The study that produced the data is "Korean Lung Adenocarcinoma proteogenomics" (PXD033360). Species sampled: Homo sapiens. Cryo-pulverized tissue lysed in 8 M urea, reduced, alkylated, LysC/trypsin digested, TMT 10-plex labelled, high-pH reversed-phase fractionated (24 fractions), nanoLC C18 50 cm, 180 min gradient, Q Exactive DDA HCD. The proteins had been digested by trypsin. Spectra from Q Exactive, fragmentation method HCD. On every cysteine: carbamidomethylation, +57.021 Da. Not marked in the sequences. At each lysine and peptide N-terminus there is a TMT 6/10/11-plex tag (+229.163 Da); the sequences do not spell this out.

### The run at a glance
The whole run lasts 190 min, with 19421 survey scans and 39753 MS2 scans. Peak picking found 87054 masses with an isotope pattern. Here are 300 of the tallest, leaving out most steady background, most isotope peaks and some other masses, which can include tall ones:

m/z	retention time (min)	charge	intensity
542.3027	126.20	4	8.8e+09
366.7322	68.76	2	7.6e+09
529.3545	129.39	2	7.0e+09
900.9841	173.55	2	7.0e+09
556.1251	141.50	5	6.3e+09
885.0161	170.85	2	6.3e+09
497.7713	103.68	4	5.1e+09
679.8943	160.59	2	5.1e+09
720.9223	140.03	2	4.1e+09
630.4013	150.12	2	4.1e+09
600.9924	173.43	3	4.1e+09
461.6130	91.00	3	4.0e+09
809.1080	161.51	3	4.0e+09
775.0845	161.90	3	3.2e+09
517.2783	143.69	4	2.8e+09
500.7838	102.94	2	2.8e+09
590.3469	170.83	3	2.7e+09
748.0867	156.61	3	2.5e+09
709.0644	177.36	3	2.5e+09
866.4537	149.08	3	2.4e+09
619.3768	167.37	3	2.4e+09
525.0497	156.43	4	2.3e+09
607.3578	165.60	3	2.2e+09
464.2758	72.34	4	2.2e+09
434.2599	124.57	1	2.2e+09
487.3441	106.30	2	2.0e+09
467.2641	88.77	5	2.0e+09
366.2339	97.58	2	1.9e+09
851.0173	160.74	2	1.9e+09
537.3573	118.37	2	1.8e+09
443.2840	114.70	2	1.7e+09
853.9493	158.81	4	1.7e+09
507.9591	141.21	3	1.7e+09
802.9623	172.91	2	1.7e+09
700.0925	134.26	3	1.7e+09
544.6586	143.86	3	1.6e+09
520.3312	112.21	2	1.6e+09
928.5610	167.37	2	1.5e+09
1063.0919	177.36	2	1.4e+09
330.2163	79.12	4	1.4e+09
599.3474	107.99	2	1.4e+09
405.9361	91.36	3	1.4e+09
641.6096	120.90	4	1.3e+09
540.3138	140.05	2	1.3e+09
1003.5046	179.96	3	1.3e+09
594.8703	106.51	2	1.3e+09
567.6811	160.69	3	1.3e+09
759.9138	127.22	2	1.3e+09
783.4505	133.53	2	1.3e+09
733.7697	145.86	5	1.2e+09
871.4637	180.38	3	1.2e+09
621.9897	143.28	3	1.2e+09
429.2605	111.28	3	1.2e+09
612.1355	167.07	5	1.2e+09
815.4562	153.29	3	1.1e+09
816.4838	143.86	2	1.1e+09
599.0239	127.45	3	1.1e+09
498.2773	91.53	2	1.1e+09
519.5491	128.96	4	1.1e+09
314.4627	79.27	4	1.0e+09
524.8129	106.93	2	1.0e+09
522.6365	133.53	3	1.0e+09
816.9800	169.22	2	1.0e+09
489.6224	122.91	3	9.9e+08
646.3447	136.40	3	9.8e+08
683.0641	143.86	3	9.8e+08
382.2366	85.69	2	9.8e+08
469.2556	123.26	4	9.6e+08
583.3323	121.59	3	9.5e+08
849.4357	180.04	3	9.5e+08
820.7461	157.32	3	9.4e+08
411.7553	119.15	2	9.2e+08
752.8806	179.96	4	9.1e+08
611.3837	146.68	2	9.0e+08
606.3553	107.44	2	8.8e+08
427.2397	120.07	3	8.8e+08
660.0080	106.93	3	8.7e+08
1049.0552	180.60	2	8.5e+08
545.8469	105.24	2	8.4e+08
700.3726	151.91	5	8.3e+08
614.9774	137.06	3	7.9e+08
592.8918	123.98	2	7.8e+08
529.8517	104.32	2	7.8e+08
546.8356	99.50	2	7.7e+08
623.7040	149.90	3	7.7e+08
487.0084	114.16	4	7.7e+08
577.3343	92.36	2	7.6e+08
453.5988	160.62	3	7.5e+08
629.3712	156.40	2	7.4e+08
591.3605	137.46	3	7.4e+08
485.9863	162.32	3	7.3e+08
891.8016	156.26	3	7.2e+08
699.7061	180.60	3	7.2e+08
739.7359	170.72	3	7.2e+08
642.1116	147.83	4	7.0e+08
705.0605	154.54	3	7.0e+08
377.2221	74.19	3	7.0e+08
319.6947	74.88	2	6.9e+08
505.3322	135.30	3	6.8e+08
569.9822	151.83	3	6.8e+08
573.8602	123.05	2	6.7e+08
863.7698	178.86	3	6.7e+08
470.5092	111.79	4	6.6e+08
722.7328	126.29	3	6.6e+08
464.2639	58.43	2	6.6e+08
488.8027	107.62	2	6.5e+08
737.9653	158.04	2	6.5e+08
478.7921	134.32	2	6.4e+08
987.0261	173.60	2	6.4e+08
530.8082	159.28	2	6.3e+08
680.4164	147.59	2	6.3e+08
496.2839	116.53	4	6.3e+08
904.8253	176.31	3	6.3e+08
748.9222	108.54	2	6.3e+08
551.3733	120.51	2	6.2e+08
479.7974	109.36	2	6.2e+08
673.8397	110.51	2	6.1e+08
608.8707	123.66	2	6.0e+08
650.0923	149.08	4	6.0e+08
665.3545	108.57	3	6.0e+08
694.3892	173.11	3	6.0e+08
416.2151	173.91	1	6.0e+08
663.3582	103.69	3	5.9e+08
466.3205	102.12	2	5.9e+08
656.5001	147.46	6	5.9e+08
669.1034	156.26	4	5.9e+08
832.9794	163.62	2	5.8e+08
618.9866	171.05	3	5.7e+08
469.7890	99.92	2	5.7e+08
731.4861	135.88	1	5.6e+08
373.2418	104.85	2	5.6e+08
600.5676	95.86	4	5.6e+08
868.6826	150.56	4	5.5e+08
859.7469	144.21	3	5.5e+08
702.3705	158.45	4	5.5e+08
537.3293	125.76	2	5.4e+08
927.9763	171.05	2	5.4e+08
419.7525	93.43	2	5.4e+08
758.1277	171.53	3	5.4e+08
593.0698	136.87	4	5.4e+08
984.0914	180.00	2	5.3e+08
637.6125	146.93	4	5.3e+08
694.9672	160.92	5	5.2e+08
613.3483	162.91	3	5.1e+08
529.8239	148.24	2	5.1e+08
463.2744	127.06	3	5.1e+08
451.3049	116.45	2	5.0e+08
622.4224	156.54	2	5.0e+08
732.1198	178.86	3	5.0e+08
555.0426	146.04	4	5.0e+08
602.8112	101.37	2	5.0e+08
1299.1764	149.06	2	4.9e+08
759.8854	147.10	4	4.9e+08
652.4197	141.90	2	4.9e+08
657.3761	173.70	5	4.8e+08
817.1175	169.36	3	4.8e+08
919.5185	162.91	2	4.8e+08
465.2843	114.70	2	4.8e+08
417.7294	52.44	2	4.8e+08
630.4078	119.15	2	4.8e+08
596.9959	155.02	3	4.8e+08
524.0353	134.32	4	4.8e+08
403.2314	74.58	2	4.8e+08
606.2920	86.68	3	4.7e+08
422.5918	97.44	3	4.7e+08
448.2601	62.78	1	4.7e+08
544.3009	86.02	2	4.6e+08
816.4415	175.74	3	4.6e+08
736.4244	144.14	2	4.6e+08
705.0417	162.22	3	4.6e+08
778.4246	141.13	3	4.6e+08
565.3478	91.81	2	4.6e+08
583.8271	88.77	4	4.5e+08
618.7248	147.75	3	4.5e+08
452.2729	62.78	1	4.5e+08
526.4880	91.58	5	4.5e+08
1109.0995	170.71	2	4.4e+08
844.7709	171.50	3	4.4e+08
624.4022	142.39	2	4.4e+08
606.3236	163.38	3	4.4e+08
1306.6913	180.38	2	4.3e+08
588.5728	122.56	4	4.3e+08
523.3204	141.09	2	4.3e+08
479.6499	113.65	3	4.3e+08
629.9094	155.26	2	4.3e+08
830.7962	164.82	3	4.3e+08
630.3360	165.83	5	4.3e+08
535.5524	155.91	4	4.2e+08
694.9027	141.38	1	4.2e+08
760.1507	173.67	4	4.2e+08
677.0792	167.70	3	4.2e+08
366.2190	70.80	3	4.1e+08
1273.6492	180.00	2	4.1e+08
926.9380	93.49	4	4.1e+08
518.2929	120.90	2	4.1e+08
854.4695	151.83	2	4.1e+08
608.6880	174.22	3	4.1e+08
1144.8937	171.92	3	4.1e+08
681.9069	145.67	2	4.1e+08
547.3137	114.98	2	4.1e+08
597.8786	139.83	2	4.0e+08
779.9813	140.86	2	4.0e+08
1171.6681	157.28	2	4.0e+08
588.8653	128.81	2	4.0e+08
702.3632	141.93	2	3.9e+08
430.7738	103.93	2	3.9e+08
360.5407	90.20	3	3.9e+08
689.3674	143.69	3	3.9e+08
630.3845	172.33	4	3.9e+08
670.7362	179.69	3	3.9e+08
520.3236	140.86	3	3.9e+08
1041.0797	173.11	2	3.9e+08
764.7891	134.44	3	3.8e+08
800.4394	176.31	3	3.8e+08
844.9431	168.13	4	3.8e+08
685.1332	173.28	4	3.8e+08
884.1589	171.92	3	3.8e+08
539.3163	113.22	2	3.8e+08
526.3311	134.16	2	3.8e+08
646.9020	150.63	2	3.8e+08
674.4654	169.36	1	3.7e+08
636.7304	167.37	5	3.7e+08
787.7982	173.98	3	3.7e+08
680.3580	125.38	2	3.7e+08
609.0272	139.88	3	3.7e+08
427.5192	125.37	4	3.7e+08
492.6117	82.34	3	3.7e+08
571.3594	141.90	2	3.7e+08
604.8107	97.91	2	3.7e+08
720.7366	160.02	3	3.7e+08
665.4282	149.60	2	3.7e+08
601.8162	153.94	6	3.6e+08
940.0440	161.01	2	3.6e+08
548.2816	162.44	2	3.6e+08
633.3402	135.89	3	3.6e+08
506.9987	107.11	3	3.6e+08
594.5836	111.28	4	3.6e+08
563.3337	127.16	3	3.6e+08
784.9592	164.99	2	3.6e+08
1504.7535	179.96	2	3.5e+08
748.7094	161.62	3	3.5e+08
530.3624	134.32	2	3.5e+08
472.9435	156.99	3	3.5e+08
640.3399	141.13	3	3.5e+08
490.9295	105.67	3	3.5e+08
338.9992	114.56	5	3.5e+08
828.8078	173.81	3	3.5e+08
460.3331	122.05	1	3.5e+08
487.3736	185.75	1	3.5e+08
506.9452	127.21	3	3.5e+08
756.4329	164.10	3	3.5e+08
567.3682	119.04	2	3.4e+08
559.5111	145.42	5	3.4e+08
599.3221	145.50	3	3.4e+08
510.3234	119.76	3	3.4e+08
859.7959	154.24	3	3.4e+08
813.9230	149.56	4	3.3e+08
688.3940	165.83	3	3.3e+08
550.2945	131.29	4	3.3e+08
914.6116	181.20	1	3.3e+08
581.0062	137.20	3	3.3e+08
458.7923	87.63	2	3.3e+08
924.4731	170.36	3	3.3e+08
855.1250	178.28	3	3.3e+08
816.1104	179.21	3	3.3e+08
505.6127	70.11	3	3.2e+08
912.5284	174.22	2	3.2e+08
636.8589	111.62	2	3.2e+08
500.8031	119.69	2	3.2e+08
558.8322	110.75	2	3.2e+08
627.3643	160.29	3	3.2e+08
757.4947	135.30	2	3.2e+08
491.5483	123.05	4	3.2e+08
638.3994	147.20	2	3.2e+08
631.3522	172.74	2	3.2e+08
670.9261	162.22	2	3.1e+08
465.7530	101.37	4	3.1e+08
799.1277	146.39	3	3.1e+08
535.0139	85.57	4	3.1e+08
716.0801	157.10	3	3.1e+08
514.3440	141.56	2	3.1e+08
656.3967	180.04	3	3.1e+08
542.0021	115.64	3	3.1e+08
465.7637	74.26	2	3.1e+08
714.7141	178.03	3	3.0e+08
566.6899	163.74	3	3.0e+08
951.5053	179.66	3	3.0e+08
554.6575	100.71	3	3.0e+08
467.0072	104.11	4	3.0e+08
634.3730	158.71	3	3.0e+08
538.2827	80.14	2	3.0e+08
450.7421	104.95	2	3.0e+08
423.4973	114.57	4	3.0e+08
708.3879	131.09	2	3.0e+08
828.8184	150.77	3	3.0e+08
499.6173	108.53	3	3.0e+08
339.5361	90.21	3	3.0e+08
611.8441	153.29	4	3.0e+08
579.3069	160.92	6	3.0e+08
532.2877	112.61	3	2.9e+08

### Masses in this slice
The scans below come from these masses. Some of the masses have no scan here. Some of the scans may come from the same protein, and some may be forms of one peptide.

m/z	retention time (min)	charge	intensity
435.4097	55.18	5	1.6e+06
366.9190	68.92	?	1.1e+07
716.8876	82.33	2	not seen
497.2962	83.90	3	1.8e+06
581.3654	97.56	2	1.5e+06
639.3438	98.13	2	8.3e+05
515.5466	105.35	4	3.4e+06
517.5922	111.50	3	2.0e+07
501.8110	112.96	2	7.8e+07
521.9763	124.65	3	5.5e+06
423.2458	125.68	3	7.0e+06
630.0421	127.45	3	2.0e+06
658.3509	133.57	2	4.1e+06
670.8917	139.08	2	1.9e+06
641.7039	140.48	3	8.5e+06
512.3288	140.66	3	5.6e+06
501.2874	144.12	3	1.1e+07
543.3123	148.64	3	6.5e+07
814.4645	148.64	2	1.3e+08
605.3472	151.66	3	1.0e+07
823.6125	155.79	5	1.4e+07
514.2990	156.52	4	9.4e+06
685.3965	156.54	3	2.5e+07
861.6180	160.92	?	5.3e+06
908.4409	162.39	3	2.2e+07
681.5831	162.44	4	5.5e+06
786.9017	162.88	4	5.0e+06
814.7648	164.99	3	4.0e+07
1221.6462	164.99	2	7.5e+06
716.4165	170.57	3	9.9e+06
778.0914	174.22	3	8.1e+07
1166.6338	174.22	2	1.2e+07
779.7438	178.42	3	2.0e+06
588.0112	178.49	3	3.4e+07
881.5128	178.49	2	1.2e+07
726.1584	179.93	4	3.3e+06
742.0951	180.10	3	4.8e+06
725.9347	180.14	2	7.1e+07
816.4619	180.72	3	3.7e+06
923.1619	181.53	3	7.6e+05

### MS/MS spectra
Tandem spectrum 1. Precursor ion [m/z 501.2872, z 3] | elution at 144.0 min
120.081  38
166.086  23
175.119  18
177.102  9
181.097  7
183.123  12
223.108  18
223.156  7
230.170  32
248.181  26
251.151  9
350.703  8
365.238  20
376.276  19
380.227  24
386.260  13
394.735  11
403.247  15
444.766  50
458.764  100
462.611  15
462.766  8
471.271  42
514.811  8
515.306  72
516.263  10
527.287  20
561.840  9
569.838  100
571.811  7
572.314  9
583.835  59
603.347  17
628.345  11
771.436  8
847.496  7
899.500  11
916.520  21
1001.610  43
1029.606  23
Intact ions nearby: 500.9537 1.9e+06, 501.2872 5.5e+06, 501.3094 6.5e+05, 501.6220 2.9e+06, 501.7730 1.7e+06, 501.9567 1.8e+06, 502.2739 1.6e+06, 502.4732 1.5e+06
Fragment matches: 166.086 is y1 | 223.108 is y2 | 394.735 is b5(2+) | 916.520 is b6 | 458.764 is b6(2+) | 1029.606 is b7 | 515.306 is b7(2+) | 583.835 is b8(2+) | 603.347 is b3-NH3 | 350.703 is b4-NH3(2+) | 771.436 is b5-NH3 | 899.500 is b6-NH3 | 1001.610 is a7 | 223.156 is internal LH-CO | 251.151 is internal LH | 120.081 is immonium F | 230.170 is intact tag
Candidates, best first:
1. FSRPAQLHIGF (very high)

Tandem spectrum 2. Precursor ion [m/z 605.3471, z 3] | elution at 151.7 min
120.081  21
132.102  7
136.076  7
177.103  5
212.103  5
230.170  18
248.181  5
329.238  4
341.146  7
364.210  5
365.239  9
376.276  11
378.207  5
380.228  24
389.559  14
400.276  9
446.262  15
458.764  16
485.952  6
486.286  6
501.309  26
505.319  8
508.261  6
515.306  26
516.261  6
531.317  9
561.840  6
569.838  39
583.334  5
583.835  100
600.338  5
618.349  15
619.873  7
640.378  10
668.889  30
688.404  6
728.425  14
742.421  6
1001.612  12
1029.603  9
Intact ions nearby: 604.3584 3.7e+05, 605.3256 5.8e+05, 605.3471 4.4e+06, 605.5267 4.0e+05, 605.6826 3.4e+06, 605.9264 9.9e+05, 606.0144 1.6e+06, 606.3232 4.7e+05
Against scan 1, this peptide measures about 312.18 Da heavier. The peaks in common include that scan's b6(2+), b7, b7(2+) and b8(2+).
Fragment matches: 132.102 is y1 | 458.764 is b6(2+) | 1029.603 is b7 | 515.306 is b7(2+) | 583.835 is b8(2+) | 640.378 is b9(2+) | 668.889 is b10(2+) | 742.421 is b11(2+) | 446.262 is b2-H2O | 1001.612 is a7 | 120.081 is immonium F | 230.170 is intact tag
Candidates, best first:
1. FSRPAQLHIGFQAL (very high)

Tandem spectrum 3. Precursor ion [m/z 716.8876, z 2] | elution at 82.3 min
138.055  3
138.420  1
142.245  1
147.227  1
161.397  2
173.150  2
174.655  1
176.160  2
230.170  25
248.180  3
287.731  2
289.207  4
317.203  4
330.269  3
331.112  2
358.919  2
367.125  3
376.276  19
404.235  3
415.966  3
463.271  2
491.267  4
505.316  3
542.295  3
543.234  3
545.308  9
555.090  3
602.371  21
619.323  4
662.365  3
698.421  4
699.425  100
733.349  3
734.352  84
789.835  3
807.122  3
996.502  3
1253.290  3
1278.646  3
Fragment matches: 376.276 is y1 | 505.316 is y2 | 602.371 is y3 | 699.425 is y4 | 317.203 is b1 | 404.235 is b2 | 491.267 is b3 | 619.323 is b4 | 734.352 is b5 | 289.207 is a1 | 463.271 is a3 | 230.170 is intact tag
Candidates, best first:
1. SSSQDPPEK (very high)

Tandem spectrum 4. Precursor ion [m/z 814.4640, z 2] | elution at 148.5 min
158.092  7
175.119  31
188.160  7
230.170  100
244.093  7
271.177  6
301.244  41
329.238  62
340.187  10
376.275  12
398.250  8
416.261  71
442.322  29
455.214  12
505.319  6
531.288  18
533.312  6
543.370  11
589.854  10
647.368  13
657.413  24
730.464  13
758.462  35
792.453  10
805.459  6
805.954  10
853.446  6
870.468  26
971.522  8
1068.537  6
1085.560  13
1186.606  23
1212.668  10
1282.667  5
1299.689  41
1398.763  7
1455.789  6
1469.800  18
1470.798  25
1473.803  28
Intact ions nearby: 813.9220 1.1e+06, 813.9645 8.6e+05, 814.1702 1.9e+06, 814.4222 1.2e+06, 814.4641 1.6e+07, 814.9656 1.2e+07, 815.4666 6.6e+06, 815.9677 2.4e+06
Fragment matches: 175.119 is y1 | 416.261 is y3 | 531.288 is y4 | 870.468 is y7 | 971.522 is y8 | 1085.560 is y9 | 1186.606 is y10 | 1299.689 is y11 | 329.238 is b1 | 442.322 is b2 | 543.370 is b3 | 657.413 is b4 | 758.462 is b5 | 1212.668 is b9 | 158.092 is y1-NH3 | 271.177 is y2-NH3 | 398.250 is y3-H2O | 853.446 is y7-NH3 | 1068.537 is y9-NH3 | 1282.667 is y11-NH3 | 301.244 is a1 | 730.464 is a5 | 805.459 is parent-H2O(2+) | 805.954 is parent-NH3(2+) | 244.093 is internal DQ | 340.187 is internal PLE | 455.214 is internal PLED | 230.170 is intact tag
Candidates, best first:
1. VLTNTPLEDQLR (very high)

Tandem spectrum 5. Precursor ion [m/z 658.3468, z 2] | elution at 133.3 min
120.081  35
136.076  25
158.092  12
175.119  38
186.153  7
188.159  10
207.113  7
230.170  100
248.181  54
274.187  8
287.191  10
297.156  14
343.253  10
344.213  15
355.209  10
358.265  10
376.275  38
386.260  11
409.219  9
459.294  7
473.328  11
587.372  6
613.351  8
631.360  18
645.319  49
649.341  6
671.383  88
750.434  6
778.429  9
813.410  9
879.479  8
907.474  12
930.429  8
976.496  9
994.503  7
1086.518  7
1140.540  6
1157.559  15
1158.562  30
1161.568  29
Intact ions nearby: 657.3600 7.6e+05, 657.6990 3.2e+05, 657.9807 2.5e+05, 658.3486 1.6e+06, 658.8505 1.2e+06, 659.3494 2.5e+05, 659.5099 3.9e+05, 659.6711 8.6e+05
Fragment matches: 175.119 is y1 | 409.219 is y3 | 930.429 is y8 | 287.191 is b1 | 386.260 is b2 | 631.360 is b5 | 778.429 is b6 | 907.474 is b7 | 994.503 is b8 | 158.092 is y1-NH3 | 613.351 is b5-H2O | 976.496 is b8-H2O | 358.265 is a2 | 750.434 is a6 | 879.479 is a7 | 649.341 is parent-H2O(2+) | 120.081 is immonium F | 230.170 is intact tag
Candidates, best first:
1. GVGSTFESFR (very high)

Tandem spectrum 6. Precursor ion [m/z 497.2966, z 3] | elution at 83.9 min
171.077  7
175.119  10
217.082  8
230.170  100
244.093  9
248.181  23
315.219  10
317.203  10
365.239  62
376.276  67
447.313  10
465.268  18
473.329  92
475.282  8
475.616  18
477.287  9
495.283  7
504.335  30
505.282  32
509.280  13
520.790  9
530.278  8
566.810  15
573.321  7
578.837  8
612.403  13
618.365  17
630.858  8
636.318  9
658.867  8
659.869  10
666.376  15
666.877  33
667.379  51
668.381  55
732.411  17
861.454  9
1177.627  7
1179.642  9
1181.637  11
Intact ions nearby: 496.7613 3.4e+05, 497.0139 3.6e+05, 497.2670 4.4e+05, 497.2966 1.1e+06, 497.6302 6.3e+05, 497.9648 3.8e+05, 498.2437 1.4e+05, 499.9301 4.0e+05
Fragment matches: 376.276 is y1 | 473.329 is y2 | 315.219 is y3(2+) | 317.203 is b1 | 505.282 is b3 | 618.365 is b4 | 732.411 is b5 | 861.454 is b6 | 509.280 is b7(2+) | 612.403 is y3-NH3 | 477.287 is a3 | 230.170 is intact tag
Candidates, best first:
1. STSLNERPK (very high)

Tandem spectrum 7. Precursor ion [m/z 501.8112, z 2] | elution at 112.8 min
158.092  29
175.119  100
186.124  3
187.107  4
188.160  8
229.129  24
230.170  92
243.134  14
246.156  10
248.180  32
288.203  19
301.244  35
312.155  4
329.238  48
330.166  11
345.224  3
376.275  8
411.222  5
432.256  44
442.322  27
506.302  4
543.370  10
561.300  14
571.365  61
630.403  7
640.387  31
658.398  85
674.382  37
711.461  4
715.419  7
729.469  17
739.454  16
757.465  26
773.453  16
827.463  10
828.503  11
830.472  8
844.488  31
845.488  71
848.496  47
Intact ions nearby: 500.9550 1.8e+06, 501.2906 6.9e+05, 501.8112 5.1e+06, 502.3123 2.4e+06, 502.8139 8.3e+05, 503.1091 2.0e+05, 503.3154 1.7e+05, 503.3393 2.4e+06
Fragment matches: 175.119 is y1 | 246.156 is y2 | 345.224 is y3 | 432.256 is y4 | 561.300 is y5 | 674.382 is y6 | 329.238 is b1 | 442.322 is b2 | 571.365 is b3 | 658.398 is b4 | 757.465 is b5 | 828.503 is b6 | 158.092 is y1-NH3 | 229.129 is y2-NH3 | 640.387 is b4-H2O | 739.454 is b5-H2O | 301.244 is a1 | 543.370 is a3 | 630.403 is a4 | 729.469 is a5 | 187.107 is internal SV | 243.134 is internal LE | 312.155 is internal LES-H2O | 330.166 is internal LES | 230.170 is intact tag
Candidates, best first:
1. VLESVAR (very high)

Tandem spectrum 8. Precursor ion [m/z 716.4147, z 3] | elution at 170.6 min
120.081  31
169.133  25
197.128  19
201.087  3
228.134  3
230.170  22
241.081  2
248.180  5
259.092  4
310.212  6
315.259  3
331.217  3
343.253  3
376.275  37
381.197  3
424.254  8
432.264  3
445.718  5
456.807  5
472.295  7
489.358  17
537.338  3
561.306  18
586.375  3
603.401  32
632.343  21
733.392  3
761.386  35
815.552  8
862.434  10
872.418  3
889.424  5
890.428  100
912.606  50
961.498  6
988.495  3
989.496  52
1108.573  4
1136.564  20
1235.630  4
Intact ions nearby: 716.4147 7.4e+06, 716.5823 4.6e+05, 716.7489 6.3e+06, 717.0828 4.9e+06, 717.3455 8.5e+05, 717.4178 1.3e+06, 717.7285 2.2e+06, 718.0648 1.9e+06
Fragment matches: 376.275 is y1 | 489.358 is y2 | 603.401 is y3 | 815.552 is y5 | 912.606 is y6 | 456.807 is y6(2+) | 331.217 is b1 | 432.264 is b2 | 561.306 is b3 | 632.343 is b4 | 761.386 is b5 | 890.428 is b6 | 989.496 is b7 | 1136.564 is b8 | 1235.630 is b9 | 586.375 is y3-NH3 | 872.418 is b6-H2O | 733.392 is a5 | 862.434 is a6 | 961.498 is a7 | 1108.573 is a8 | 169.133 is internal VP-CO | 197.128 is internal VP | 201.087 is internal EA | 228.134 is internal LN | 241.081 is internal EE-H2O | 259.092 is internal EE | 310.212 is internal PVL | 424.254 is internal PVLN | 537.338 is internal PVLNI | 120.081 is immonium F | 230.170 is intact tag
Candidates, best first:
1. TTEAEEVFVPVLNIK (very high)

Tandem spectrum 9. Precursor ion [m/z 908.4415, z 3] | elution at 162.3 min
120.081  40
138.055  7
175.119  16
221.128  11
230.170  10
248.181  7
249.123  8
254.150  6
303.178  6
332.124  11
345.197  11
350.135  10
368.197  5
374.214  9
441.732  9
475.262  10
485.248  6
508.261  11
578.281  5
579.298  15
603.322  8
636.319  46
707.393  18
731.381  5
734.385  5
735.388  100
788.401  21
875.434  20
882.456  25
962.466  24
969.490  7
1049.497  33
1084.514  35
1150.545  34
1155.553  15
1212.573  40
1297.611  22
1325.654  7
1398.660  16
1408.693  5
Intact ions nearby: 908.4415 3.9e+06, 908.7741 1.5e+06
Fragment matches: 175.119 is y1 | 303.178 is y2 | 374.214 is y3 | 475.262 is y4 | 603.322 is y5 | 731.381 is y6 | 788.401 is y7 | 875.434 is y8 | 962.466 is y9 | 1049.497 is y10 | 1150.545 is y11 | 1297.611 is y12 | 1398.660 is y13 | 345.197 is b1 | 508.261 is b2 | 579.298 is b3 | 636.319 is b4 | 735.388 is b5 | 882.456 is b6 | 969.490 is b7 | 1084.514 is b8 | 1155.553 is b9 | 1212.573 is b10 | 1325.654 is b11 | 1408.693 is b12-H2O | 707.393 is a5 | 221.128 is internal TF-CO | 249.123 is internal TF | 332.124 is internal FSD-H2O | 350.135 is internal FSD | 120.081 is immonium F | 230.170 is intact tag
Candidates, best first:
1. DYAGVFSDAGLTFTSSSGQQTAQR (very high)

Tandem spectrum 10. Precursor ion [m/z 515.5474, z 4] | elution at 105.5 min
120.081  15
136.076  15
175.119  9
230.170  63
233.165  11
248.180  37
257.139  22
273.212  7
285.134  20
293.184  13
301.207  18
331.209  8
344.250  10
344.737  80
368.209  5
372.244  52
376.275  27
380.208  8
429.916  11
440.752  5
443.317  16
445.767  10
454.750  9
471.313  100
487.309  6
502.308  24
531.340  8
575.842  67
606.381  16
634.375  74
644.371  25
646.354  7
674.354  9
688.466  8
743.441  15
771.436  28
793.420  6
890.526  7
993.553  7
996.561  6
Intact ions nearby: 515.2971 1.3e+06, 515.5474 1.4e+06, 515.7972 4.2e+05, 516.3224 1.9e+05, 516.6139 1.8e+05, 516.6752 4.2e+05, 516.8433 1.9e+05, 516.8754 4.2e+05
Fragment matches: 376.275 is y1 | 688.466 is y4 | 344.737 is y4(2+) | 890.526 is y6 | 445.767 is y6(2+) | 502.308 is y7(2+) | 575.842 is y8(2+) | 644.371 is y9(2+) | 429.916 is y9(3+) | 301.207 is b1 | 372.244 is b2 | 471.313 is b3 | 634.375 is b4 | 771.436 is b5 | 454.750 is b6(2+) | 273.212 is a1 | 344.250 is a2 | 443.317 is a3 | 606.381 is a4 | 743.441 is a5 | 257.139 is internal HF-CO | 285.134 is internal HF | 120.081 is immonium F | 136.076 is immonium Y | 230.170 is intact tag
Candidates, best first:
1. AAVYHHFISDGVRK with an M+1 precursor (very high)

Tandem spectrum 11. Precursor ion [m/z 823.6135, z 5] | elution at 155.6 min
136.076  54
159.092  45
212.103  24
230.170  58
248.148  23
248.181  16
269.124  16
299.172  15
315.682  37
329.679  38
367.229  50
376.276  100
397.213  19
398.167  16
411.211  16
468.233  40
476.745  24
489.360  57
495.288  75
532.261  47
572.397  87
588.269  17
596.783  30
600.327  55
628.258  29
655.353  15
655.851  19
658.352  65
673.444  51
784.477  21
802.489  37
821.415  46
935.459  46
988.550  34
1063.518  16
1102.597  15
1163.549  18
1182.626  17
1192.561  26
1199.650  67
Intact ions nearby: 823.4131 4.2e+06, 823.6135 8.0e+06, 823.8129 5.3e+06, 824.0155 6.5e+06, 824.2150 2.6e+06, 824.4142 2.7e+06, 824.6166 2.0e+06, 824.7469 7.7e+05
Fragment matches: 376.276 is y1 | 489.360 is y2 | 367.229 is b1 | 495.288 is b2 | 248.148 is b2(2+) | 658.352 is b3 | 329.679 is b3(2+) | 821.415 is b4 | 411.211 is b4(2+) | 935.459 is b5 | 468.233 is b5(2+) | 1063.518 is b6 | 532.261 is b6(2+) | 1192.561 is b7 | 596.783 is b7(2+) | 1163.549 is b15(2+) | 572.397 is y3-H2O | 673.444 is y4-CH4SO | 802.489 is y5-CH4SO | 988.550 is y7-CH4SO | 1102.597 is y8-CH4SO | 1199.650 is y9-CH4SO | 588.269 is b7-NH3(2+) | 212.103 is internal PN | 269.124 is internal PNG | 299.172 is internal QGL | 398.167 is internal PNGE | 136.076 is immonium Y | 159.092 is immonium W | 230.170 is intact tag
Candidates, best first:
1. HQYYNQEWTLWDRFEVQGLQPNGEEM(ox)TLK (high)

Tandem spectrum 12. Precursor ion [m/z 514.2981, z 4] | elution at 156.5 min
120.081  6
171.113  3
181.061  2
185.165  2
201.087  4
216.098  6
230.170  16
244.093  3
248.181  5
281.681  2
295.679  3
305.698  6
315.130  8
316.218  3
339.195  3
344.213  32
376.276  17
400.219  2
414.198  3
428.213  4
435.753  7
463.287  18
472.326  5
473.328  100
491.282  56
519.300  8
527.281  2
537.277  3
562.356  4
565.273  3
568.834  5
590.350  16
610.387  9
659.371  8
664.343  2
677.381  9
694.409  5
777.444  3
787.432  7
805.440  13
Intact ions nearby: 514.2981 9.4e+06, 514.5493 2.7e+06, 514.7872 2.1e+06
Fragment matches: 376.276 is y1 | 473.328 is y2 | 610.387 is y3 | 305.698 is y3(2+) | 519.300 is y7(2+) | 568.834 is y8(2+) | 344.213 is b1 | 491.282 is b2 | 590.350 is b3 | 677.381 is b4 | 805.440 is b5 | 659.371 is b4-H2O | 787.432 is b5-H2O | 316.218 is a1 | 463.287 is a2 | 562.356 is a3 | 777.444 is a5 | 171.113 is internal VA | 201.087 is internal AE | 216.098 is internal SQ | 244.093 is internal EN | 315.130 is internal AEN | 414.198 is internal VAEN | 428.213 is internal AENL | 120.081 is immonium F | 230.170 is intact tag
Candidates, best first:
1. NFVSQIVAENLHPK (very high)

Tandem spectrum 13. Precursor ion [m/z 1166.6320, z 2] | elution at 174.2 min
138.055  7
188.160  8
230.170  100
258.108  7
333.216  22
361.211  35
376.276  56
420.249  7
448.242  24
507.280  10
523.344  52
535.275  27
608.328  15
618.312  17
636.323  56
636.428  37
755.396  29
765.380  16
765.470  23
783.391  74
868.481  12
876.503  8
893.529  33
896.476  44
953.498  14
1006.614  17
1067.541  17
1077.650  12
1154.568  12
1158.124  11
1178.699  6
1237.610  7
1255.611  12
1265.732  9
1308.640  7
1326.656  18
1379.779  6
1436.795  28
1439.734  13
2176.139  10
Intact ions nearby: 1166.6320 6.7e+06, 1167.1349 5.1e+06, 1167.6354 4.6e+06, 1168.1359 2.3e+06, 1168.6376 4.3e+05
Fragment matches: 376.276 is y1 | 523.344 is y2 | 636.428 is y3 | 765.470 is y4 | 893.529 is y5 | 1006.614 is y6 | 1077.650 is y7 | 1178.699 is y8 | 1265.732 is y9 | 1379.779 is y10 | 1436.795 is y11 | 361.211 is b1 | 448.242 is b2 | 535.275 is b3 | 636.323 is b4 | 783.391 is b5 | 896.476 is b6 | 953.498 is b7 | 1067.541 is b8 | 1154.568 is b9 | 1255.611 is b10 | 1326.656 is b11 | 1439.734 is b12 | 876.503 is y5-NH3 | 618.312 is b4-H2O | 765.380 is b5-H2O | 1237.610 is b10-H2O | 1308.640 is b11-H2O | 333.216 is a1 | 420.249 is a2 | 507.280 is a3 | 608.328 is a4 | 755.396 is a5 | 868.481 is a6 | 1158.124 is parent-NH3(2+) | 258.108 is internal QE | 230.170 is intact tag
Candidates, best first:
1. MSSTFIGNSTAIQELFK (very high)

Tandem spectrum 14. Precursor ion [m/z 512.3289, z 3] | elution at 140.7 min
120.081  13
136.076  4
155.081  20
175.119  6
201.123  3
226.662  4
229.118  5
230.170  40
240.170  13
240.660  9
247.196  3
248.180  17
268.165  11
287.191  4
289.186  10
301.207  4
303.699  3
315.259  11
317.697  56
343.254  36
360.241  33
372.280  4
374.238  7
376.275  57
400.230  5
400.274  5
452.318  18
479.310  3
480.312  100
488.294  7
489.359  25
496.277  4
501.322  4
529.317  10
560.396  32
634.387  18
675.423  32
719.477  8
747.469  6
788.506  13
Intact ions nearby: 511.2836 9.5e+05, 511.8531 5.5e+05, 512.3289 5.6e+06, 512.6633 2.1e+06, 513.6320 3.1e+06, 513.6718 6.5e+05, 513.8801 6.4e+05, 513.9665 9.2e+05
Fragment matches: 376.275 is y1 | 489.359 is y2 | 560.396 is y3 | 675.423 is y4 | 788.506 is y5 | 343.254 is b1 | 480.312 is b2 | 240.660 is b2(2+) | 289.186 is b3(2+) | 634.387 is b4 | 317.697 is b4(2+) | 747.469 is b5 | 374.238 is b5(2+) | 488.294 is b7(2+) | 315.259 is a1 | 452.318 is a2 | 719.477 is a5 | 155.081 is internal PG | 201.123 is internal ID-CO | 229.118 is internal ID | 268.165 is internal PGI | 496.277 is internal PGIID | 230.170 is intact tag
Candidates, best first:
1. LHPGIIDAIK (very high)

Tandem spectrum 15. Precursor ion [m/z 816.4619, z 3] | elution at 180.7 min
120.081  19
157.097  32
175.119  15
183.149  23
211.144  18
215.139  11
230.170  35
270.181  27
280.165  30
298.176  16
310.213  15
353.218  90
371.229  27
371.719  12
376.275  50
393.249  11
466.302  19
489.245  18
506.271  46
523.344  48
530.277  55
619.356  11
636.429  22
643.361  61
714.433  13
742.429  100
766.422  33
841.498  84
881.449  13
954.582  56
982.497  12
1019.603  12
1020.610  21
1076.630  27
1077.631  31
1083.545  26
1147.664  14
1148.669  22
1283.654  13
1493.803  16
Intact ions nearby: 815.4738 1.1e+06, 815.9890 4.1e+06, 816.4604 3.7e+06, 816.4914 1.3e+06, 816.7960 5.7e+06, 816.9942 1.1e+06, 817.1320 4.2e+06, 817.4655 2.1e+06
Fragment matches: 175.119 is y1 | 506.271 is y4 | 619.356 is y5 | 766.422 is y6 | 881.449 is y7 | 982.497 is y8 | 1083.545 is y9 | 1283.654 is y11 | 1493.803 is y13 | 530.277 is b3 | 643.361 is b4 | 742.429 is b5 | 841.498 is b6 | 954.582 is b7 | 489.245 is y4-NH3 | 714.433 is a5 | 183.149 is internal LP-CO | 211.144 is internal LP | 215.139 is internal IT | 280.165 is internal PLS-H2O | 298.176 is internal PLS | 310.213 is internal VLP | 120.081 is immonium F | 230.170 is intact tag
Candidates, best first:
1. GQDLVVLPLSITTDFIPSFR (very high)

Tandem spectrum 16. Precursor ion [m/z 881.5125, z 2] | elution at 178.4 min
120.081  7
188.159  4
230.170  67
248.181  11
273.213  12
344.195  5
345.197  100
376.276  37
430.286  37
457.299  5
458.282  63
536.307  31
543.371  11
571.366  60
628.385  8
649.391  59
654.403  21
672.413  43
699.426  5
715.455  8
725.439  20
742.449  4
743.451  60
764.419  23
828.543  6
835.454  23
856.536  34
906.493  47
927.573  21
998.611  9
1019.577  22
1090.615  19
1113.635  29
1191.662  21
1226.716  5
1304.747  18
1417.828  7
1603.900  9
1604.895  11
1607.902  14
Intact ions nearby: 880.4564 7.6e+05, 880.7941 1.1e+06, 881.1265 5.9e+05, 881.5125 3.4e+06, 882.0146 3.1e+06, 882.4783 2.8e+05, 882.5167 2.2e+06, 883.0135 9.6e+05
Fragment matches: 376.276 is y1 | 536.307 is y2 | 649.391 is y3 | 764.419 is y4 | 835.454 is y5 | 906.493 is y6 | 1019.577 is y7 | 1090.615 is y8 | 1191.662 is y9 | 1304.747 is y10 | 1417.828 is y11 | 345.197 is b1 | 458.282 is b2 | 571.366 is b3 | 672.413 is b4 | 743.451 is b5 | 856.536 is b6 | 927.573 is b7 | 998.611 is b8 | 1113.635 is b9 | 1226.716 is b10 | 654.403 is b4-H2O | 725.439 is b5-H2O | 430.286 is a2 | 543.371 is a3 | 715.455 is a5 | 828.543 is a6 | 230.170 is intact tag
Candidates, best first:
1. DILTAIAADLCK (very high)

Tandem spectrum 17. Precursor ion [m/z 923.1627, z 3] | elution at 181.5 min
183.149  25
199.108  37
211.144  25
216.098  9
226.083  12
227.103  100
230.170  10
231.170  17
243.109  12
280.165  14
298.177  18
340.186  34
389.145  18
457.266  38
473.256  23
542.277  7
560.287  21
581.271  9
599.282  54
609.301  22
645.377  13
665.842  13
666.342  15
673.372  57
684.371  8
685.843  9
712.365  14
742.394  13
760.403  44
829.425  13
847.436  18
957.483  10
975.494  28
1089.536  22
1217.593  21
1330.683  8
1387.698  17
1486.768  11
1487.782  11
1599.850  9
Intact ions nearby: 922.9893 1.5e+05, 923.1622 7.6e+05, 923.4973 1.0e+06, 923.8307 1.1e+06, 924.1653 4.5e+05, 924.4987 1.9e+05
Fragment matches: 231.170 is y2 | 457.266 is y4 | 473.256 is b2 | 560.287 is b3 | 673.372 is b4 | 760.403 is b5 | 847.436 is b6 | 975.494 is b7 | 1089.536 is b8 | 1217.593 is b9 | 1330.683 is b10 | 1387.698 is b11 | 1486.768 is b12 | 1599.850 is b13 | 542.277 is b3-H2O | 742.394 is b5-H2O | 829.425 is b6-H2O | 957.483 is b7-H2O | 645.377 is a4 | 183.149 is internal LP-CO | 199.108 is internal PE-CO | 211.144 is internal LP | 216.098 is internal SQ | 227.103 is internal PE | 243.109 is internal QN | 280.165 is internal PLS-H2O | 298.177 is internal PLS | 340.186 is internal IPE | 389.145 is internal SWD | 599.282 is internal PLSWD | 712.365 is internal PLSWDI | 230.170 is intact tag | 1487.782 is b12+i
Candidates, best first:
1. QDSLSSQNQLGVLPLSWDIPELV (very high)

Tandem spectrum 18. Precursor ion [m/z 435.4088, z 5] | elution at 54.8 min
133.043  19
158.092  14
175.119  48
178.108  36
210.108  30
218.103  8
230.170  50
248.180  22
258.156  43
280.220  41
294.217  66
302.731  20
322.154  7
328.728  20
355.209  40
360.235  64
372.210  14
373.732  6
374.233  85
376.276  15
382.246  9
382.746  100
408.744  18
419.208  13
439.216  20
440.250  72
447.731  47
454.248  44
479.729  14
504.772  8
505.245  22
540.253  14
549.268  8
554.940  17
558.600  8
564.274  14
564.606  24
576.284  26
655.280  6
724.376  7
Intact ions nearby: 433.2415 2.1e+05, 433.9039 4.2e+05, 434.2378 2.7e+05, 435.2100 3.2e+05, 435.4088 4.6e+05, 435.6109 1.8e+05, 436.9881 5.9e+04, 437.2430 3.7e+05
Fragment matches: 175.119 is y1 | 322.154 is y2 | 419.208 is y3 | 210.108 is y3(2+) | 294.217 is b1(2+) | 374.233 is b2(2+) | 454.248 is b3(2+) | 576.284 is b5(2+) | 158.092 is y1-NH3 | 258.156 is y2-CH4SO | 355.209 is y3-CH4SO | 178.108 is y3-CH4SO(2+) | 133.043 is immonium C(cam) | 230.170 is intact tag
Candidates, best first:
1. KCCEDGM(ox)RENPM(ox)R (high)

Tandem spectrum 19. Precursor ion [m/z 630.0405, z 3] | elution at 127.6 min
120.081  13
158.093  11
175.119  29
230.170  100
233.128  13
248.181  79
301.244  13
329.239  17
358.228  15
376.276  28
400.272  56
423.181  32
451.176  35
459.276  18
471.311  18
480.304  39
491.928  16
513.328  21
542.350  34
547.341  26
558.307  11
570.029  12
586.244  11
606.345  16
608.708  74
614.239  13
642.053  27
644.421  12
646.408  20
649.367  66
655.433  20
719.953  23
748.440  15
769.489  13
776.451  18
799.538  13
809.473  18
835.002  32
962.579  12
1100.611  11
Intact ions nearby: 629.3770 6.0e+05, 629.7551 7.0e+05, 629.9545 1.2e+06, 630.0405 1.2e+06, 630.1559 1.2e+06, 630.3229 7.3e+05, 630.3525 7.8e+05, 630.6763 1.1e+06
Fragment matches: 175.119 is y1 | 799.538 is y5 | 329.239 is b1 | 400.272 is b2 | 471.311 is b3 | 542.350 is b4 | 655.433 is b5 | 158.093 is y1-NH3 | 558.307 is y8-NH3(2+) | 301.244 is a1 | 608.708 is parent-CH4SO(3+) | 230.170 is intact tag
Candidates, best first:
1. VAAALTAM(ox)DKPLGR (very high)

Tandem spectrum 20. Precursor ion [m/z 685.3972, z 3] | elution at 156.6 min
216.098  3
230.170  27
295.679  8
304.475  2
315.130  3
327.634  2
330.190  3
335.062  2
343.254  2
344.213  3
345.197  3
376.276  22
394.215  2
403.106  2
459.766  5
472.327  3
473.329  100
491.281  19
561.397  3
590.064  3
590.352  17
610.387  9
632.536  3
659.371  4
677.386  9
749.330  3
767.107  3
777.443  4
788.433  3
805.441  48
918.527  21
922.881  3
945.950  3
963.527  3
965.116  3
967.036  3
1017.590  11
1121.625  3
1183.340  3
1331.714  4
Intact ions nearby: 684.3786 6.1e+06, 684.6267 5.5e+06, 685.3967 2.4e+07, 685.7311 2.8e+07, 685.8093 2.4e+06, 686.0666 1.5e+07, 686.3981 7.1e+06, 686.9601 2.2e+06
The same neutral mass as scan 12, in a different charge state and at about the same time. Shared peaks include that scan's b1, b2, b3, b4, b5, y1, y2 and y3.
Fragment matches: 376.276 is y1 | 473.329 is y2 | 610.387 is y3 | 344.213 is b1 | 491.281 is b2 | 590.352 is b3 | 677.386 is b4 | 805.441 is b5 | 918.527 is b6 | 1017.590 is b7 | 1331.714 is b10 | 659.371 is b4-H2O | 777.443 is a5 | 216.098 is internal SQ | 315.130 is internal AEN | 230.170 is intact tag
Candidates, best first:
1. NFVSQIVAENLHPK (very high)

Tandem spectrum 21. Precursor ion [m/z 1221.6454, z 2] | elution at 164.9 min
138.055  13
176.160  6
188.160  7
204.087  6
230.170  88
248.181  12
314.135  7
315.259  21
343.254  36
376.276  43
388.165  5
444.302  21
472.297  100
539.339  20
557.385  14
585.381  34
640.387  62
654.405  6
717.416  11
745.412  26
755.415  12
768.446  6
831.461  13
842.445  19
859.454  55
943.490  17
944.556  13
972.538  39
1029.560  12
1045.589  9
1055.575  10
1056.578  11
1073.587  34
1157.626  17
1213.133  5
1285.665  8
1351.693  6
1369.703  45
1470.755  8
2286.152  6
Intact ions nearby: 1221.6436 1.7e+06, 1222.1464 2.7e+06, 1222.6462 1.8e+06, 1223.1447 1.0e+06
Fragment matches: 376.276 is y1 | 539.339 is y2 | 640.387 is y3 | 755.415 is y4 | 842.445 is y5 | 943.490 is y6 | 1056.578 is y7 | 1157.626 is y8 | 1369.703 is y10 | 1470.755 is y11 | 343.254 is b1 | 472.297 is b2 | 585.381 is b3 | 745.412 is b4 | 859.454 is b5 | 972.538 is b6 | 1073.587 is b7 | 1285.665 is b9 | 1351.693 is y10-H2O | 1055.575 is b7-H2O | 315.259 is a1 | 444.302 is a2 | 557.385 is a3 | 717.416 is a4 | 831.461 is a5 | 1045.589 is a7 | 1213.133 is parent-NH3(2+) | 314.135 is internal TPD | 388.165 is internal ICN | 230.170 is intact tag
Candidates, best first:
1. LEICNLTPDTLTSDTYK (very high)

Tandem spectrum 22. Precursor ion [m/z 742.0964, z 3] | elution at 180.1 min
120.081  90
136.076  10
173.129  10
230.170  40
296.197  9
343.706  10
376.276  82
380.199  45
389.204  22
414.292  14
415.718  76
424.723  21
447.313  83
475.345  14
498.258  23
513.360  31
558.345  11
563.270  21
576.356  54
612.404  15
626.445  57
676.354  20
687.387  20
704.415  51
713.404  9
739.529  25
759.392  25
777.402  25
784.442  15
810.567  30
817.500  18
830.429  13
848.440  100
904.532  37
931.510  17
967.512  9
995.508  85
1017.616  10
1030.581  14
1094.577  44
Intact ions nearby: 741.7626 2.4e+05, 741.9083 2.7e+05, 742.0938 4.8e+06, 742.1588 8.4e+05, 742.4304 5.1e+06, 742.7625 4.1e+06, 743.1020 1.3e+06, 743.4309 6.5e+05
Fragment matches: 376.276 is y1 | 447.313 is y2 | 576.356 is y3 | 704.415 is y4 | 817.500 is y5 | 904.532 is y6 | 1017.616 is y7 | 563.270 is b3 | 676.354 is b4 | 777.402 is b5 | 848.440 is b6 | 995.508 is b7 | 1094.577 is b8 | 558.345 is y3-H2O | 687.387 is y4-NH3 | 343.706 is y4-H2O(2+) | 713.404 is b5-CH4SO | 759.392 is b5-H2O | 784.442 is b6-CH4SO | 830.429 is b6-H2O | 931.510 is b7-CH4SO | 1030.581 is b8-CH4SO | 967.512 is a7 | 120.081 is immonium F | 230.170 is intact tag
Candidates, best first:
1. DM(ox)ALTAFVLISLQEAK (very high)

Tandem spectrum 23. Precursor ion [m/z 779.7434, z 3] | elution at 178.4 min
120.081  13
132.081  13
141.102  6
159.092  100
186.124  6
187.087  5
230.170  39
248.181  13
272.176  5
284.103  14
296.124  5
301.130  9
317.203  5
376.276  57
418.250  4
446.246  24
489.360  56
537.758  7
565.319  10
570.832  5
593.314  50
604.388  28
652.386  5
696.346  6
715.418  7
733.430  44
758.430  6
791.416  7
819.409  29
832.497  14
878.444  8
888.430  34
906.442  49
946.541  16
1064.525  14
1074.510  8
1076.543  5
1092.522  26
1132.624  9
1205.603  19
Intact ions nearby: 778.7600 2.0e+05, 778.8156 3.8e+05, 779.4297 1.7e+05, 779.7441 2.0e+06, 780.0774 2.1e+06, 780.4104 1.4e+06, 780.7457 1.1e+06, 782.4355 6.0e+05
Fragment matches: 376.276 is y1 | 489.360 is y2 | 604.388 is y3 | 733.430 is y4 | 832.497 is y5 | 946.541 is y6 | 1132.624 is y7 | 317.203 is b1 | 446.246 is b2 | 593.314 is b3 | 819.409 is b5 | 906.442 is b6 | 1092.522 is b7 | 1205.603 is b8 | 715.418 is y4-H2O | 888.430 is b6-H2O | 1074.510 is b7-H2O | 418.250 is a2 | 565.319 is a3 | 791.416 is a5 | 878.444 is a6 | 1064.525 is a7 | 301.130 is internal WN | 120.081 is immonium F | 159.092 is immonium W | 230.170 is intact tag
Candidates, best first:
1. SEFPESWLWNVEDLK (very high)

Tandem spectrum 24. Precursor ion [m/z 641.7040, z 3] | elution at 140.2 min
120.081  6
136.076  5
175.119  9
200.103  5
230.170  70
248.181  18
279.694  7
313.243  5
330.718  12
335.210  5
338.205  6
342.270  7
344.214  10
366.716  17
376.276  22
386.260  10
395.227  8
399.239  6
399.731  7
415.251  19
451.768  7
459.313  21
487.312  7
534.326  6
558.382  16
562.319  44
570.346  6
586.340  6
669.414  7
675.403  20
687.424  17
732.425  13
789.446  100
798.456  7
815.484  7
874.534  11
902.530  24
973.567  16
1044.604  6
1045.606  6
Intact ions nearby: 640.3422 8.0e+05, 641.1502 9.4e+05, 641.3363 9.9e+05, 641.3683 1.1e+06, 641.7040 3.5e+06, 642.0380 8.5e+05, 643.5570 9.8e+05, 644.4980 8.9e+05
Fragment matches: 376.276 is y1 | 344.214 is b1 | 415.251 is b2 | 562.319 is b3 | 675.403 is b4 | 732.425 is b5 | 789.446 is b6 | 902.530 is b7 | 973.567 is b8 | 1044.604 is b9 | 459.313 is y2-CH4SO | 558.382 is y3-CH4SO | 687.424 is y4-CH4SO | 815.484 is y5-CH4SO | 534.326 is a3 | 874.534 is a7 | 200.103 is internal AQ | 120.081 is immonium F | 230.170 is intact tag | 1045.606 is b9+i
Candidates, best first:
1. NAFIGGLAAQEVM(ox)K (high)

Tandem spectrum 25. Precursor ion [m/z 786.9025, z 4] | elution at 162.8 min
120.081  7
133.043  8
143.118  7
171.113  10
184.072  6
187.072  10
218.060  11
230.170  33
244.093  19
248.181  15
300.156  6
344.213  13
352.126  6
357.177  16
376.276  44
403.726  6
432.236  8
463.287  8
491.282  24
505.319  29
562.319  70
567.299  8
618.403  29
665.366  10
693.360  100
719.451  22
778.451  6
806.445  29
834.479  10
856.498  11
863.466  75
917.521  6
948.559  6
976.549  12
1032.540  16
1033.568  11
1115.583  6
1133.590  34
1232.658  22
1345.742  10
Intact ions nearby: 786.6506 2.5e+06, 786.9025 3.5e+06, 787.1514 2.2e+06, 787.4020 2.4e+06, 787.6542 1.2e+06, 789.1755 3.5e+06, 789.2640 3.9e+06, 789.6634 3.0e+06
Fragment matches: 376.276 is y1 | 505.319 is y2 | 618.403 is y3 | 719.451 is y4 | 834.479 is y5 | 344.213 is b1 | 491.282 is b2 | 562.319 is b3 | 693.360 is b4 | 806.445 is b5 | 863.466 is b6 | 976.549 is b7 | 1033.568 is b8 | 917.521 is y6-CH4SO | 1032.540 is y7-CH4SO | 1133.590 is y8-CH4SO | 1232.658 is y9-CH4SO | 1345.742 is y10-CH4SO | 463.287 is a2 | 665.366 is a4 | 778.451 is a5 | 948.559 is a7 | 143.118 is internal IG-CO | 171.113 is internal IG | 187.072 is internal GE | 218.060 is internal GC | 244.093 is internal GEG | 300.156 is internal GEI | 357.177 is internal GGEI | 120.081 is immonium F | 133.043 is immonium C(cam) | 230.170 is intact tag
Candidates, best first:
1. NFAMIGLGCGEGGEIIVTDM(ox)DTIEK (high)

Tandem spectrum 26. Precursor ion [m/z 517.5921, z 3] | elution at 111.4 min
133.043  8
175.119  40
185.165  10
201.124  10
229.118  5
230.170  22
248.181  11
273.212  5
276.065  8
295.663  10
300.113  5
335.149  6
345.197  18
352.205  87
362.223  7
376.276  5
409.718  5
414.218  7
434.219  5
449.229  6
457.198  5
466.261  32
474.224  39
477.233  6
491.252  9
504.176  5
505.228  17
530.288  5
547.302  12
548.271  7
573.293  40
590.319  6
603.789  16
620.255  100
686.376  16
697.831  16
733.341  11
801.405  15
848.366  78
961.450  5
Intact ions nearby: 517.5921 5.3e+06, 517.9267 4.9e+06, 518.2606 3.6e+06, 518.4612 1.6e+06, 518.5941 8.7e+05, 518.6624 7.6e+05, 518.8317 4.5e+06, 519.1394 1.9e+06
Fragment matches: 175.119 is y1 | 491.252 is y3 | 590.319 is y4 | 295.663 is y4(2+) | 352.205 is y5(2+) | 409.718 is y6(2+) | 466.261 is y7(2+) | 603.789 is y9(2+) | 345.197 is b1 | 505.228 is b2 | 620.255 is b3 | 733.341 is b4 | 848.366 is b5 | 961.450 is b6 | 474.224 is y3-NH3 | 573.293 is y4-NH3 | 686.376 is y5-NH3 | 801.405 is y6-NH3 | 477.233 is a2 | 201.124 is internal DL-CO | 229.118 is internal DL | 276.065 is internal CD | 504.176 is internal CDLD | 133.043 is immonium C(cam) | 230.170 is intact tag
Candidates, best first:
1. DCDLDIVCRR (very high)

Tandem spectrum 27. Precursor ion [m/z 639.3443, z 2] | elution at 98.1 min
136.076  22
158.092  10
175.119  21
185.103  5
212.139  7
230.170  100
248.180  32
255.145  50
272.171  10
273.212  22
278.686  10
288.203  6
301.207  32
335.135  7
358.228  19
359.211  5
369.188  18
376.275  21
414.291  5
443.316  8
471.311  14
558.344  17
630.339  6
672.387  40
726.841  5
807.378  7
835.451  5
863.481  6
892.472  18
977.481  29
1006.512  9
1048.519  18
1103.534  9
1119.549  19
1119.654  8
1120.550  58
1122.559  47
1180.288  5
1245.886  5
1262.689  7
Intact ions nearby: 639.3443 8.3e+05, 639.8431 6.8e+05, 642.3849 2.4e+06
Fragment matches: 175.119 is y1 | 272.171 is y2 | 807.378 is y7 | 977.481 is y9 | 301.207 is b1 | 358.228 is b2 | 471.311 is b3 | 558.344 is b4 | 672.387 is b5 | 835.451 is b6 | 892.472 is b7 | 1006.512 is b8 | 158.092 is y1-NH3 | 255.145 is y2-NH3 | 369.188 is y3-NH3 | 273.212 is a1 | 443.316 is a3 | 630.339 is parent-H2O(2+) | 335.135 is internal NYG | 136.076 is immonium Y | 230.170 is intact tag
Candidates, best first:
1. AGLSNYGNPR (very high)

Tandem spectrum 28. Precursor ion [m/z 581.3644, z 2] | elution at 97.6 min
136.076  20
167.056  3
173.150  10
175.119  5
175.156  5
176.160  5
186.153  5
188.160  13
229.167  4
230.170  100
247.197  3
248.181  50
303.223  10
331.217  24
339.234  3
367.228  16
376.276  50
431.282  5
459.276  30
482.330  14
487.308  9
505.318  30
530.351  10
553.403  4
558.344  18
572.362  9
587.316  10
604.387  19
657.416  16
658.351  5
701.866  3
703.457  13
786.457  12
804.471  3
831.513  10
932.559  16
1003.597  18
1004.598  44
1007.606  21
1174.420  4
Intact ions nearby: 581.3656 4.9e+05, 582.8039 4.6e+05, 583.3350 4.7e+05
Fragment matches: 376.276 is y1 | 505.318 is y2 | 604.387 is y3 | 703.457 is y4 | 831.513 is y6 | 331.217 is b1 | 459.276 is b3 | 558.344 is b4 | 657.416 is b5 | 786.457 is b6 | 487.308 is y2-H2O | 303.223 is a1 | 431.282 is a3 | 530.351 is a4 | 572.362 is parent-H2O(2+) | 230.170 is intact tag
Candidates, best first:
1. TAGVVEK (moderate)

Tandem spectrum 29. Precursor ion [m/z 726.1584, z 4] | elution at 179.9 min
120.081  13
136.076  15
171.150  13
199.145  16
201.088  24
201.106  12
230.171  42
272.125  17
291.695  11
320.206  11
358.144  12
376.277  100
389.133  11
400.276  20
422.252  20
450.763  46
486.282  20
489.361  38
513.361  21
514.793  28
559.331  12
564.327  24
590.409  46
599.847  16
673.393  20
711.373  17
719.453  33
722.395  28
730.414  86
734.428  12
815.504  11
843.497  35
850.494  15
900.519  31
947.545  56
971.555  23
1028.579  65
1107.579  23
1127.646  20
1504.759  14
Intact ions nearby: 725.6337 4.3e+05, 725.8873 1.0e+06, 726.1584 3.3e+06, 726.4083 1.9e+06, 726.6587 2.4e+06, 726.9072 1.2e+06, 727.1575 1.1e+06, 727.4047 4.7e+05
Fragment matches: 376.277 is y1 | 489.361 is y2 | 590.409 is y3 | 719.453 is y4 | 850.494 is y5 | 947.545 is y6 | 1107.579 is y7 | 400.276 is b2 | 513.361 is b3 | 673.393 is b4 | 730.414 is b5 | 843.497 is b6 | 900.519 is b7 | 971.555 is b8 | 1028.579 is b9 | 1127.646 is b10 | 815.504 is a6 | 171.150 is internal VV-CO | 199.145 is internal VV | 201.088 is internal AE | 272.125 is internal AEA | 358.144 is internal PME | 389.133 is internal CPM | 230.171 is intact tag
Candidates, best first:
1. GLLCGLGAGVAEAVVVVCPMETIK (very high)

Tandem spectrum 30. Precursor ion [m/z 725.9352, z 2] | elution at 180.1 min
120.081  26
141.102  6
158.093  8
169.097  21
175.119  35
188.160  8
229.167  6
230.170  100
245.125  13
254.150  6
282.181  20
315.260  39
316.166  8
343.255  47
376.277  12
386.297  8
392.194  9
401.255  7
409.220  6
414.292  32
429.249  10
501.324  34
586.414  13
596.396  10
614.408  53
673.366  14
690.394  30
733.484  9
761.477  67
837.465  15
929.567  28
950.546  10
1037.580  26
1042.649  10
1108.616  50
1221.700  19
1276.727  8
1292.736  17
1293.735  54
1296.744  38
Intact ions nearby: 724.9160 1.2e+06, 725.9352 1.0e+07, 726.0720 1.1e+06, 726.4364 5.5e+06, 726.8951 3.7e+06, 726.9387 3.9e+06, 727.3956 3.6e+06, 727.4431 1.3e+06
Fragment matches: 175.119 is y1 | 409.220 is y3 | 690.394 is y6 | 837.465 is y7 | 950.546 is y8 | 1037.580 is y9 | 1108.616 is y10 | 343.255 is b1 | 414.292 is b2 | 501.324 is b3 | 614.408 is b4 | 761.477 is b5 | 929.567 is b7 | 1042.649 is b8 | 158.093 is y1-NH3 | 245.125 is y2-NH3 | 392.194 is y3-NH3 | 673.366 is y6-NH3 | 596.396 is b4-H2O | 315.260 is a1 | 386.297 is a2 | 586.414 is a4 | 733.484 is a5 | 141.102 is internal PA-CO | 169.097 is internal PA | 282.181 is internal PAL | 316.166 is internal FPA | 429.249 is internal LFPA | 120.081 is immonium F | 230.170 is intact tag
Candidates, best first:
1. LASLFPALFSR (very high)

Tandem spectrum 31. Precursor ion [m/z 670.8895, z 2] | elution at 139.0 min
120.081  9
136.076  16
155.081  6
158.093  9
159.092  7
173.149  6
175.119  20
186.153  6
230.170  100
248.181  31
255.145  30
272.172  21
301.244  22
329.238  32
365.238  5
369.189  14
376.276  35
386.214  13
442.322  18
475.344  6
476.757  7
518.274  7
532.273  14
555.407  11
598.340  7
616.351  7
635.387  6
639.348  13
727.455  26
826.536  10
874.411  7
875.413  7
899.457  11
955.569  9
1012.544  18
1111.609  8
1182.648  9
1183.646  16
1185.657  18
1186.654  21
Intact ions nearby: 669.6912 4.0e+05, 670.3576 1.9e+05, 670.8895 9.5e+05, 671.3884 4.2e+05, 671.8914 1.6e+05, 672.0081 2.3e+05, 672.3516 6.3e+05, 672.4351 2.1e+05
Fragment matches: 175.119 is y1 | 272.172 is y2 | 386.214 is y3 | 899.457 is y8 | 1012.544 is y9 | 329.238 is b1 | 442.322 is b2 | 555.407 is b3 | 727.455 is b5 | 955.569 is b7 | 158.093 is y1-NH3 | 255.145 is y2-NH3 | 369.189 is y3-NH3 | 301.244 is a1 | 230.170 is intact tag
Candidates, best first:
1. VLLDGVQ(deam)NPR (very high)

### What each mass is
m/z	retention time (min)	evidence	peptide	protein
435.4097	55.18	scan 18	KCCEDGM(ox)RENPM(ox)R	C3
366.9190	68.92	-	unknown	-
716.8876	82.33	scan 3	SSSQDPPEK	UBA1
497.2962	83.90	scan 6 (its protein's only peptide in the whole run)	STSLNERPK	TSC2 (rests on one peptide)
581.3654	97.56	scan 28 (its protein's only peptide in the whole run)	TAGVVEK (uncertain)	SURF6, if the peptide is right (rests on one peptide)
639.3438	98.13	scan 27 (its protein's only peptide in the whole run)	AGLSNYGNPR	SLC37A4 (rests on one peptide)
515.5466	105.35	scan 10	AAVYHHFISDGVRK with an M+1 precursor	C3
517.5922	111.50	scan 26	DCDLDIVCRR	ALDH3A2
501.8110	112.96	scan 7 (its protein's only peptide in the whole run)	VLESVAR	CISD2 (rests on one peptide)
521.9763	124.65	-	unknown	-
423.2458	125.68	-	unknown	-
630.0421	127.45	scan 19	VAAALTAM(ox)DKPLGR	TYMP
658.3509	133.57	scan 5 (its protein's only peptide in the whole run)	GVGSTFESFR	PHRF1 (rests on one peptide)
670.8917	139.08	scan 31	VLLDGVQ(deam)NPR	C3
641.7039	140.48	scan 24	NAFIGGLAAQEVM(ox)K	UBA1
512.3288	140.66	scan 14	LHPGIIDAIK	TOR1B
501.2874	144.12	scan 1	FSRPAQLHIGF	UBA1
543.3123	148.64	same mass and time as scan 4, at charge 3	VLTNTPLEDQLR	UBA1
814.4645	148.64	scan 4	VLTNTPLEDQLR	UBA1
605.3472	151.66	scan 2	FSRPAQLHIGFQAL	UBA1
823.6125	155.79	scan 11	HQYYNQEWTLWDRFEVQGLQPNGEEM(ox)TLK	UBA1
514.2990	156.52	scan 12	NFVSQIVAENLHPK	TOR1B
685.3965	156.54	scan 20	NFVSQIVAENLHPK	TOR1B
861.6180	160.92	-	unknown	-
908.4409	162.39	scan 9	DYAGVFSDAGLTFTSSSGQQTAQR	C3
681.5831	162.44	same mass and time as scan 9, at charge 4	DYAGVFSDAGLTFTSSSGQQTAQR	C3
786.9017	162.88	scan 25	NFAMIGLGCGEGGEIIVTDM(ox)DTIEK	UBA1
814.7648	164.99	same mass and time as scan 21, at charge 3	LEICNLTPDTLTSDTYK	CAPN2
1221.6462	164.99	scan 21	LEICNLTPDTLTSDTYK	CAPN2
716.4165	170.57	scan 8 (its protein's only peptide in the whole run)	TTEAEEVFVPVLNIK	PRUNE1 (rests on one peptide)
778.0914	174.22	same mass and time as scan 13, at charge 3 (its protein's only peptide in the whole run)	MSSTFIGNSTAIQELFK	TUBB3 (rests on one peptide)
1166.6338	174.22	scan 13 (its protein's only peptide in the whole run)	MSSTFIGNSTAIQELFK	TUBB3 (rests on one peptide)
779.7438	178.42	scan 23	SEFPESWLWNVEDLK	C3
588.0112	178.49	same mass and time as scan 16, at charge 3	DILTAIAADLCK	ALDH3A2
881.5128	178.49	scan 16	DILTAIAADLCK	ALDH3A2
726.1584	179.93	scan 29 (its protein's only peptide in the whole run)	GLLCGLGAGVAEAVVVVCPMETIK	SLC25A1 (rests on one peptide)
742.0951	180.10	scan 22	DM(ox)ALTAFVLISLQEAK	C3
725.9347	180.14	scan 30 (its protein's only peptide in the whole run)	LASLFPALFSR	MINPP1 (rests on one peptide)
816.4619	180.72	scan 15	GQDLVVLPLSITTDFIPSFR	C3
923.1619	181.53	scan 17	QDSLSSQNQLGVLPLSWDIPELV	C3

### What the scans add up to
- Scans 1, 2, 3, 4, 11, 24 and 25: 7 peptides of Ubiquitin-like modifier-activating enzyme 1 (UBA1, P22314). These scans cover residues 163-174, 323-336, 398-411, 486-510, 619-627 and 945-973 of its 1058 residues.
- Scans 9, 10, 15, 17, 18, 22, 23 and 31: 8 peptides of Complement C3 (C3, P01024). These scans cover residues 177-199, 306-315, 511-530, 634-657, 692-704, 765-779, 914-927 and 1140-1155 of its 1663 residues.
- Scans 12, 14 and 20: 2 peptides of Torsin-1B (TOR1B, O14657). These scans cover residues 116-129 and 182-191 of its 336 residues.
- Scans 16 and 26: 2 peptides of Aldehyde dehydrogenase family 3 member A2 (ALDH3A2, P51648). These scans cover residues 40-51 and 219-228 of its 485 residues.